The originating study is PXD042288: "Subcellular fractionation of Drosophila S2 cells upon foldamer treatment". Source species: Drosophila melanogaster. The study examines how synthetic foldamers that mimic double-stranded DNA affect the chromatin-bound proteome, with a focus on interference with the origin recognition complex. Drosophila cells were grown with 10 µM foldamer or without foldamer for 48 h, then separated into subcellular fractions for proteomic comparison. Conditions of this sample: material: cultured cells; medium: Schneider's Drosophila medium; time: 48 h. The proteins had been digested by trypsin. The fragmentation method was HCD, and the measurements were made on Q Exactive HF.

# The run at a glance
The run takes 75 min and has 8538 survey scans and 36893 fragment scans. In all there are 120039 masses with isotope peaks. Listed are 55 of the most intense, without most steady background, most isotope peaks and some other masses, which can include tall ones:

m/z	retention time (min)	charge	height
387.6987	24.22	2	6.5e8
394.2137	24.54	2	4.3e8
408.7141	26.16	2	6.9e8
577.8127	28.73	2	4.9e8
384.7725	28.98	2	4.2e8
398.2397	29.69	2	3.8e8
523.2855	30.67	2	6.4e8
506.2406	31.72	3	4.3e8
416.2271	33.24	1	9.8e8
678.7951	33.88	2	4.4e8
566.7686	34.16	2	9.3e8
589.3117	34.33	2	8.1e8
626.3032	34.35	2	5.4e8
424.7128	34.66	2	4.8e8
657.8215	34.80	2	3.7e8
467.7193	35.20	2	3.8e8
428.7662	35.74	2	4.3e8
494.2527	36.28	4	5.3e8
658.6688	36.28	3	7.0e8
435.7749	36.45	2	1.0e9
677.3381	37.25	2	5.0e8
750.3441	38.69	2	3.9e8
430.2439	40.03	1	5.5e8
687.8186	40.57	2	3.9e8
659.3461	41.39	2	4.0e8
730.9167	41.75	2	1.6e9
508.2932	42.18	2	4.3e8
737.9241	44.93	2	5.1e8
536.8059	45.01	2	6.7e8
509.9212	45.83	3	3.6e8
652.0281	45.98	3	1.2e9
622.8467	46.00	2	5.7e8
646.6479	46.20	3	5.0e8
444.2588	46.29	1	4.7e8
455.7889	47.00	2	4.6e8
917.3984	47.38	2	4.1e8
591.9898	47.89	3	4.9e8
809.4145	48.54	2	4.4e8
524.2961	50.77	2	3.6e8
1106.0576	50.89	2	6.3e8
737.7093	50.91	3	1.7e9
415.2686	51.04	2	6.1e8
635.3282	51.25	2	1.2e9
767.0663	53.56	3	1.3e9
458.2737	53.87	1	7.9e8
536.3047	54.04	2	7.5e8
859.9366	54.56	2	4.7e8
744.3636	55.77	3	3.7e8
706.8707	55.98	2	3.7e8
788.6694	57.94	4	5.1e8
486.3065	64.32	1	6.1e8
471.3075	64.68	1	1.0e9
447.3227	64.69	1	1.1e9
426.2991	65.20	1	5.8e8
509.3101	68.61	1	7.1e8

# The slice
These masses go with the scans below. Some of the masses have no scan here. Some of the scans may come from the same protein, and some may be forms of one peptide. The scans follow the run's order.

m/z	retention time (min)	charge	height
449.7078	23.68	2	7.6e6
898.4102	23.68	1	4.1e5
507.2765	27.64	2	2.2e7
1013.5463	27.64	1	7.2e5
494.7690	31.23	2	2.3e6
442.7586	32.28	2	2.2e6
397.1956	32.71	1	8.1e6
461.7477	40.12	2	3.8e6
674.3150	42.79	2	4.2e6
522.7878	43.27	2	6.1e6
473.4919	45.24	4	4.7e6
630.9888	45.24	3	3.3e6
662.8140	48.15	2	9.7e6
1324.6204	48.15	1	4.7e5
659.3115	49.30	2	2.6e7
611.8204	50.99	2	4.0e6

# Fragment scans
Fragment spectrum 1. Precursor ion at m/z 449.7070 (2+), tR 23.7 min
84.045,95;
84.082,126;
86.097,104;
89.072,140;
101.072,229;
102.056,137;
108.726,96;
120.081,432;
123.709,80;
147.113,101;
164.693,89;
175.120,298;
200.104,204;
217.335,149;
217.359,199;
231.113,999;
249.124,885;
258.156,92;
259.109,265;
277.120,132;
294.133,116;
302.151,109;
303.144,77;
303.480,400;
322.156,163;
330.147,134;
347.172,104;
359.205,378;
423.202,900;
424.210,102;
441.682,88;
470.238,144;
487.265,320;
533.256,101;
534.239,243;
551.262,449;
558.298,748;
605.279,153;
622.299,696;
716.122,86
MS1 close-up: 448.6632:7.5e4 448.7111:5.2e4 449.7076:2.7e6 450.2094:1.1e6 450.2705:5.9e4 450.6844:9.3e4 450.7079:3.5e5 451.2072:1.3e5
Rank 1: EFAQTM(+15.99)R (99%)
Protein: T-complex protein 1 subunit theta (CCT8, Q7K3J0)
Fragment matches:
| m/z | ion |
|---|---|
| 84.045 | immonium E-18 |
| 101.072 | immonium Q |
| 102.056 | a(1) |
| 120.081 | immonium F |
| 175.120 | y(1) |
| 200.104 | int(AQ) |
| 249.124 | a(2) |
| 258.156 | y(2)-64 |
| 259.109 | b(2)-18 |
| 277.120 | b(2) |
| 303.144 | y(5)-17^2 |
| 322.156 | y(2) |
| 330.147 | b(3)-18 |
| 347.172 | int(FAQ) |
| 359.205 | y(3)-64 |
| 423.202 | y(3) |
| 487.265 | y(4)-64 |
| 533.256 | y(4)-18 |
| 534.239 | y(4)-17 |
| 551.262 | y(4) |
| 558.298 | y(5)-64 |
| 605.279 | y(5)-17 |
| 622.299 | y(5) |

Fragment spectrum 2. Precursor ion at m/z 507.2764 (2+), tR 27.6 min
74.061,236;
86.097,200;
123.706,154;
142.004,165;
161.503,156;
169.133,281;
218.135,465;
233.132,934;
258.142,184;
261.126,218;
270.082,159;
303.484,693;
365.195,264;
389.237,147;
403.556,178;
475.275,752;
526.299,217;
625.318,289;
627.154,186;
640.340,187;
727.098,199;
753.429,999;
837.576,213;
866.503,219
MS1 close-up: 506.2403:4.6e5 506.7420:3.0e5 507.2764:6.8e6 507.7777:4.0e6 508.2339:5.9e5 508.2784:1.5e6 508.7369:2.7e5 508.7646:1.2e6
Rank 1: M(+15.99)IINHIEK (99%)
Protein: T-complex protein 1 subunit theta (CCT8, Q7K3J0)
Fragment matches:
| m/z | ion |
|---|---|
| 86.097 | immonium L/I |
| 233.132 | a(2) |
| 258.142 | y(2)-18 |
| 261.126 | b(2) |
| 365.195 | int(INH) |
| 389.237 | y(3) |
| 475.275 | precursor-64^2 |
| 526.299 | y(4) |
| 625.318 | b(5) |
| 640.340 | y(5) |
| 753.429 | y(6) |
| 866.503 | y(7) |

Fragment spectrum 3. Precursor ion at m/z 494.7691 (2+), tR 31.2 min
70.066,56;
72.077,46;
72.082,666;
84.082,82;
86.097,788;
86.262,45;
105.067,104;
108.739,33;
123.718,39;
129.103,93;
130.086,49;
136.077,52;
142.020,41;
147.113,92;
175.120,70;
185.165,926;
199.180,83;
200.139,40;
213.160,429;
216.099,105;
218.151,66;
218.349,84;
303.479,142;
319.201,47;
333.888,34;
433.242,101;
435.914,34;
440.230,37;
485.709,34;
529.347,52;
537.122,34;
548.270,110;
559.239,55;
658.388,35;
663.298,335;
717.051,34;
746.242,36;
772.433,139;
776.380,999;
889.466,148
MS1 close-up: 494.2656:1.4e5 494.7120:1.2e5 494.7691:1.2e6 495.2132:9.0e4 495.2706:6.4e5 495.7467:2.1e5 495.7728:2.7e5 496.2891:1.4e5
Rank 1: VLLDDNTAK (99%)
Protein: GH16843p (CG2159, Q8I941)
Fragment matches:
| m/z | ion |
|---|---|
| 72.082 | immonium V |
| 84.082 | immonium K-17 |
| 86.097 | immonium L/I |
| 129.103 | y(1)-18 |
| 130.086 | y(1)-17 |
| 147.113 | y(1) |
| 185.165 | a(2) |
| 200.139 | y(2)-18 |
| 213.160 | b(2) |
| 216.099 | int(NT) |
| 218.151 | y(2) |
| 319.201 | y(3) |
| 433.242 | y(4) |
| 548.270 | y(5) |
| 663.298 | y(6) |
| 776.380 | y(7) |
| 889.466 | y(8) |

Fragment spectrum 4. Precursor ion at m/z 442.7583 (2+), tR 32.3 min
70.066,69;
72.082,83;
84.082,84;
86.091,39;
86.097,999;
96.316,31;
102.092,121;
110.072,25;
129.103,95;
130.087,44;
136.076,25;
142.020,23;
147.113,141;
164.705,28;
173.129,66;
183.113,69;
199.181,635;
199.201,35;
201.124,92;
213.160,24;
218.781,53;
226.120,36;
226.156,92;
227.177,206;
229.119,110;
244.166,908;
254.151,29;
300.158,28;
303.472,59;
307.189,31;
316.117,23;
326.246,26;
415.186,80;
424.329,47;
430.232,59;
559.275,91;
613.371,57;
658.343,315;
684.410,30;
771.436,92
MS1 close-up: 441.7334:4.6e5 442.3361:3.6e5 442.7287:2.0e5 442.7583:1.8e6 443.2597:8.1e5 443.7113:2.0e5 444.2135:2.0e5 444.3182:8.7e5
Rank 1: LIVEADPK (99%)
Protein: GH16843p (CG2159, Q8I941)
Fragment matches:
| m/z | ion |
|---|---|
| 70.066 | immonium P |
| 72.082 | immonium V |
| 84.082 | immonium K-17 |
| 86.097 | immonium L/I |
| 129.103 | y(1)-18 |
| 130.087 | y(1)-17 |
| 147.113 | y(1) |
| 199.181 | a(2) |
| 201.124 | int(VE-28) |
| 213.160 | int(IV) |
| 226.156 | y(2)-18 |
| 227.177 | b(2) |
| 229.119 | int(VE) |
| 244.166 | y(2) |
| 300.158 | int(VEA) |
| 316.117 | int(EAD) |
| 326.246 | b(3) |
| 415.186 | int(VEAD) |
| 430.232 | y(4) |
| 559.275 | y(5) |
| 658.343 | y(6) |
| 771.436 | y(7) |

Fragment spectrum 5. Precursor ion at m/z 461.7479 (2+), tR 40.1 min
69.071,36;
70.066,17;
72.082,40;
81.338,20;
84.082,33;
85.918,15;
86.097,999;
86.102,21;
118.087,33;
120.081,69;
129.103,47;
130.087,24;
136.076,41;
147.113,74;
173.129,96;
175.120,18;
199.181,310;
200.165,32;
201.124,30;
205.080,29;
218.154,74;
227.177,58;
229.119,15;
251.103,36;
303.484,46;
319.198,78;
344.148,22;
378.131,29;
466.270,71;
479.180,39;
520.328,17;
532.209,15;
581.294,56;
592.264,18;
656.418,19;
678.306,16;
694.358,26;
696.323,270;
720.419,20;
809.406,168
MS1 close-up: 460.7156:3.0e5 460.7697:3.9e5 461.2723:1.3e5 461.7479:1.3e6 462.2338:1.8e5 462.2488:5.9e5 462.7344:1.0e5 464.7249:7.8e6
Rank 1: ILDDFTAK (99%)
Protein: LD34211p (Ykt6, Q9W3M8)
Fragment matches:
| m/z | ion |
|---|---|
| 84.082 | immonium K-17 |
| 86.097 | immonium L/I |
| 120.081 | immonium F |
| 129.103 | y(1)-18 |
| 130.087 | y(1)-17 |
| 147.113 | y(1) |
| 199.181 | a(2) |
| 201.124 | y(2)-17 |
| 218.154 | y(2) |
| 227.177 | b(2) |
| 229.119 | int(LD) |
| 319.198 | y(3) |
| 344.148 | int(LDD) |
| 378.131 | int(DDF) |
| 466.270 | y(4) |
| 479.180 | int(DDFT) |
| 581.294 | y(5) |
| 678.306 | y(6)-18 |
| 696.323 | y(6) |
| 809.406 | y(7) |

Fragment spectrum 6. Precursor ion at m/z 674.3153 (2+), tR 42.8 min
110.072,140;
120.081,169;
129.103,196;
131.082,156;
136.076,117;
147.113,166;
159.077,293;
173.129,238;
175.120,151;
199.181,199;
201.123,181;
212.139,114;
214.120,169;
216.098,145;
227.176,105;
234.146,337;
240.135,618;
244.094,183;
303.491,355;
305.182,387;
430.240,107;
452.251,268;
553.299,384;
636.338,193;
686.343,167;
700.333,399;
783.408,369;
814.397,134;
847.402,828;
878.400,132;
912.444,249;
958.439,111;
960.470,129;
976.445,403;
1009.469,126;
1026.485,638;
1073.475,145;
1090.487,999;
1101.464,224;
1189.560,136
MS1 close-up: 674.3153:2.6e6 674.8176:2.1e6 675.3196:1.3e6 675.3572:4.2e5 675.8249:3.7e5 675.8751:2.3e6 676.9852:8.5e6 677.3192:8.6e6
Rank 1: GTVNEFM(+15.99)TFASK (99%)
Protein: LD34211p (Ykt6, Q9W3M8)
Fragment matches:
| m/z | ion |
|---|---|
| 120.081 | immonium F |
| 129.103 | y(1)-18 |
| 131.082 | a(2) |
| 147.113 | y(1) |
| 159.077 | b(2) |
| 173.129 | int(TV-28) |
| 201.123 | int(TV) |
| 214.120 | int(VN) |
| 216.098 | int(NE-28) |
| 234.146 | y(2) |
| 240.135 | b(3)-18 |
| 244.094 | int(NE) |
| 305.182 | y(3) |
| 452.251 | y(4) |
| 553.299 | y(5) |
| 636.338 | y(6)-64 |
| 700.333 | y(6) |
| 783.408 | y(7)-64 |
| 847.402 | y(7) |
| 912.444 | y(8)-64 |
| 958.439 | y(8)-18 |
| 976.445 | y(8) |
| 1026.485 | y(9)-64 |
| 1090.487 | y(9) |
| 1189.560 | y(10) |

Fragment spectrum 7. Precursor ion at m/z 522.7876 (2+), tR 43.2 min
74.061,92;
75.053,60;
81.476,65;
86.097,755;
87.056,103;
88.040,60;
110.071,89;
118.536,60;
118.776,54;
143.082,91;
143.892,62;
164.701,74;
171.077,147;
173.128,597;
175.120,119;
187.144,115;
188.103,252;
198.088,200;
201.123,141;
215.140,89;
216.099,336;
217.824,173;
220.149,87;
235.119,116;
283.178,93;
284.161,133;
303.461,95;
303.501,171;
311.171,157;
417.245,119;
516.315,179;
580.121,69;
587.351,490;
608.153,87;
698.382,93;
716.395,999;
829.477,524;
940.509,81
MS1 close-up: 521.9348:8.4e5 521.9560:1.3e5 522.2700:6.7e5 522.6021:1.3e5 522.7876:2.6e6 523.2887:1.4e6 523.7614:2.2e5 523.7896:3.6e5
Rank 1: NTIEAVLER (99%)
Protein: LD34211p (Ykt6, Q9W3M8)
Fragment matches:
| m/z | ion |
|---|---|
| 74.061 | immonium T |
| 86.097 | immonium L/I |
| 87.056 | a(1) |
| 175.120 | y(1) |
| 187.144 | int(TI-28) |
| 188.103 | a(2) |
| 198.088 | b(2)-18 |
| 215.140 | int(TI) |
| 216.099 | b(2) |
| 311.171 | b(3)-18 |
| 417.245 | y(3) |
| 516.315 | y(4) |
| 587.351 | y(5) |
| 698.382 | y(6)-18 |
| 716.395 | y(6) |
| 829.477 | y(7) |

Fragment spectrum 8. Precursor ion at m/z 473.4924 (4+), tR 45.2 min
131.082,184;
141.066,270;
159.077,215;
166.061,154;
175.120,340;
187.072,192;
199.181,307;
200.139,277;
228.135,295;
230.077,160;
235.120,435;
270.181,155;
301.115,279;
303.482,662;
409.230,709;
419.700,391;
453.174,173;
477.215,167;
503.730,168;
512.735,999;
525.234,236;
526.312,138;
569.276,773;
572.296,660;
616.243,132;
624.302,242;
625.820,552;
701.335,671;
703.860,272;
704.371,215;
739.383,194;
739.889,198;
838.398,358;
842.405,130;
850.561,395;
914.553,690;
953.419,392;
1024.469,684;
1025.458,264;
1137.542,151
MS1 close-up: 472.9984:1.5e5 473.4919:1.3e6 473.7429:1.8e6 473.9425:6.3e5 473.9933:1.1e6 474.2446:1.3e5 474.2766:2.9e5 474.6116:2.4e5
Rank 1: ADNLAGVLIADHEYPHR (99%)
Protein: LD34211p (Ykt6, Q9W3M8)
Fragment matches:
| m/z | ion |
|---|---|
| 159.077 | a(2) |
| 175.120 | y(1) |
| 187.072 | b(2) |
| 200.139 | int(NL-28) |
| 228.135 | int(NL) |
| 230.077 | int(DN) |
| 235.120 | int(PH) |
| 270.181 | int(GVL) |
| 301.115 | b(3) |
| 409.230 | y(3) |
| 419.700 | y(6)^2 |
| 453.174 | int(ADHE) |
| 477.215 | y(7)^2 |
| 503.730 | y(8)-18^2 |
| 512.735 | y(8)^2 |
| 525.234 | b(6)-17 |
| 569.276 | y(9)^2 |
| 572.296 | y(4) |
| 624.302 | b(7)-17 |
| 625.820 | y(10)^2 |
| 701.335 | y(5) |
| 703.860 | y(12)^2 |
| 739.383 | y(13)^2 |
| 739.889 | y(13)^2+i |
| 838.398 | y(6) |
| 953.419 | y(7) |
| 1024.469 | y(8) |
| 1137.542 | y(9) |

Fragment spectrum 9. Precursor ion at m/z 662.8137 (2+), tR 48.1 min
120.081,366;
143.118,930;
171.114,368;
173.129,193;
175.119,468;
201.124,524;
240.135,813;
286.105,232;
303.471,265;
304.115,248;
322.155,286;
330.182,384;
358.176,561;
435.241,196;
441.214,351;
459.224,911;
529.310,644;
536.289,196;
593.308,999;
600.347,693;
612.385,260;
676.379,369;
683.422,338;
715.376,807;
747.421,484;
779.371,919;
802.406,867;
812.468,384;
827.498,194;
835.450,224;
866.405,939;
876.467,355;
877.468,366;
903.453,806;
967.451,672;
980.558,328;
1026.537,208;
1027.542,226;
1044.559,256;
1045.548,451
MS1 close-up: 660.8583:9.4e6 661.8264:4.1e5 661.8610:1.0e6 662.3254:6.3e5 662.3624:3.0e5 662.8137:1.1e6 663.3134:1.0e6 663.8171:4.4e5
Rank 1: (-17.03)-QFVTSDAGTIM(+15.99)R (99%)
Protein: T-complex protein 1 subunit theta (CCT8, Q7K3J0)
Fragment matches:
| m/z | ion |
|---|---|
| 120.081 | immonium F |
| 175.119 | y(1) |
| 286.105 | int(TSD-18) |
| 304.115 | int(TSD) |
| 322.155 | y(2) |
| 330.182 | a(3) |
| 358.176 | b(3) |
| 435.241 | y(3) |
| 441.214 | b(4)-18 |
| 459.224 | b(4) |
| 529.310 | y(5)-64 |
| 536.289 | y(4) |
| 593.308 | y(5) |
| 600.347 | y(6)-64 |
| 715.376 | y(7)-64 |
| 779.371 | y(7) |
| 802.406 | y(8)-64 |
| 866.405 | y(8) |
| 903.453 | y(9)-64 |
| 967.451 | y(9) |

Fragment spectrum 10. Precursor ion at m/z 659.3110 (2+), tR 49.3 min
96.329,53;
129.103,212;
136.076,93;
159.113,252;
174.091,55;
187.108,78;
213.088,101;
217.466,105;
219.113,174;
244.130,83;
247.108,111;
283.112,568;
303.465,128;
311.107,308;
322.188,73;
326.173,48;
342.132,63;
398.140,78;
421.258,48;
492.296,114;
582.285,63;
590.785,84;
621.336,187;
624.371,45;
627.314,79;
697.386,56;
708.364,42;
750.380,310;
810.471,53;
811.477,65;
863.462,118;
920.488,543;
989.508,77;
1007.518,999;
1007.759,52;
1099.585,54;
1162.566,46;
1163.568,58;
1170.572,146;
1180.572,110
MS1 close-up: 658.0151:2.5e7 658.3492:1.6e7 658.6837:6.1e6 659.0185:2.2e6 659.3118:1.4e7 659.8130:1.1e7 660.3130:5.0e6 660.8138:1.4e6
Rank 1: M(+15.99)YSGLEEAVFR (99%)
Protein: T-complex protein 1 subunit theta (CCT8, Q7K3J0)
Fragment matches:
| m/z | ion |
|---|---|
| 136.076 | immonium Y |
| 247.108 | b(2)-64 |
| 283.112 | a(2) |
| 311.107 | b(2) |
| 322.188 | y(2) |
| 398.140 | b(3) |
| 421.258 | y(3) |
| 492.296 | y(4) |
| 621.336 | y(5) |
| 627.314 | precursor-64^2 |
| 750.380 | y(6) |
| 863.462 | y(7) |
| 920.488 | y(8) |
| 989.508 | y(9)-18 |
| 1007.518 | y(9) |
| 1170.572 | y(10) |

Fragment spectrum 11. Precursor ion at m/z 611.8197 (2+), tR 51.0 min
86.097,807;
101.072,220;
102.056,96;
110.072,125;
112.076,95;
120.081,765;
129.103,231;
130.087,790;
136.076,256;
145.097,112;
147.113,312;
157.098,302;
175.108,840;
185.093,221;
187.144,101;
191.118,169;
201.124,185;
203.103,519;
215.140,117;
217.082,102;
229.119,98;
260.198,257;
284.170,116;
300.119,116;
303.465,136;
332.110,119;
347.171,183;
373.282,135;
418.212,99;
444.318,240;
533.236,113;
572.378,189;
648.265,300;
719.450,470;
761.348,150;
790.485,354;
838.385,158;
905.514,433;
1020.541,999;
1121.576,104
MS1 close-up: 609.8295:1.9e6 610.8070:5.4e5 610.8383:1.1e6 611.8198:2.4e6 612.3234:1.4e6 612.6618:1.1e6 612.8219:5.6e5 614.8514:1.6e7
Rank 1: TTDDAFQAILK (99%)
Protein: GH16843p (CG2159, Q8I941)
Fragment matches:
| m/z | ion |
|---|---|
| 86.097 | immonium L/I |
| 101.072 | immonium Q |
| 120.081 | immonium F |
| 129.103 | y(1)-18 |
| 130.087 | y(1)-17 |
| 147.113 | y(1) |
| 175.108 | a(2) |
| 185.093 | b(2)-18 |
| 203.103 | b(2) |
| 217.082 | int(TD) |
| 260.198 | y(2) |
| 300.119 | b(3)-18 |
| 332.110 | int(TDD) |
| 347.171 | int(AFQ) |
| 373.282 | y(3) |
| 418.212 | int(AFQA) |
| 444.318 | y(4) |
| 572.378 | y(5) |
| 719.450 | y(6) |
| 790.485 | y(7) |
| 905.514 | y(8) |
| 1020.541 | y(9) |

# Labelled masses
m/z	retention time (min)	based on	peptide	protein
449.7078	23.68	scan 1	EFAQTM(+15.99)R	CCT8
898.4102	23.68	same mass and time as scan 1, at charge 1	EFAQTM(+15.99)R	CCT8
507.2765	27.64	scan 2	M(+15.99)IINHIEK	CCT8
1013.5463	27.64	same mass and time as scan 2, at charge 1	M(+15.99)IINHIEK	CCT8
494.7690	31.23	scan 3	VLLDDNTAK	GH16843p (Q8I941)
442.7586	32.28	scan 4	LIVEADPK	GH16843p (Q8I941)
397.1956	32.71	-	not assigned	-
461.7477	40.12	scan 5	ILDDFTAK	Ykt6
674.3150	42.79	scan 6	GTVNEFM(+15.99)TFASK	Ykt6
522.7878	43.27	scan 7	NTIEAVLER	Ykt6
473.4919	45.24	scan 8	ADNLAGVLIADHEYPHR	Ykt6
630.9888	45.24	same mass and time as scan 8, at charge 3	ADNLAGVLIADHEYPHR	Ykt6
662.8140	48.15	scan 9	(-17.03)-QFVTSDAGTIM(+15.99)R	CCT8
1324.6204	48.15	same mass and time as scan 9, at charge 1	(-17.03)-QFVTSDAGTIM(+15.99)R	CCT8
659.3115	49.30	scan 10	M(+15.99)YSGLEEAVFR	CCT8
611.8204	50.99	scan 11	TTDDAFQAILK	GH16843p (Q8I941)

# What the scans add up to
- Scans 1, 2, 9 and 10: 4 peptides of T-complex protein 1 subunit theta (CCT8, Q7K3J0). These scans cover residues 21-31, 38-44 and 55-74 of its 546 residues.
- Scans 3, 4 and 11: 3 peptides of GH16843p (CG2159, Q8I941). These scans cover residues 23-30, 47-57 and 190-198 of its 222 residues.
- Scans 5, 6, 7 and 8: 4 peptides of LD34211p (Ykt6, Q9W3M8). These scans cover residues 35-46, 73-89, 98-105 and 156-164 of its 199 residues.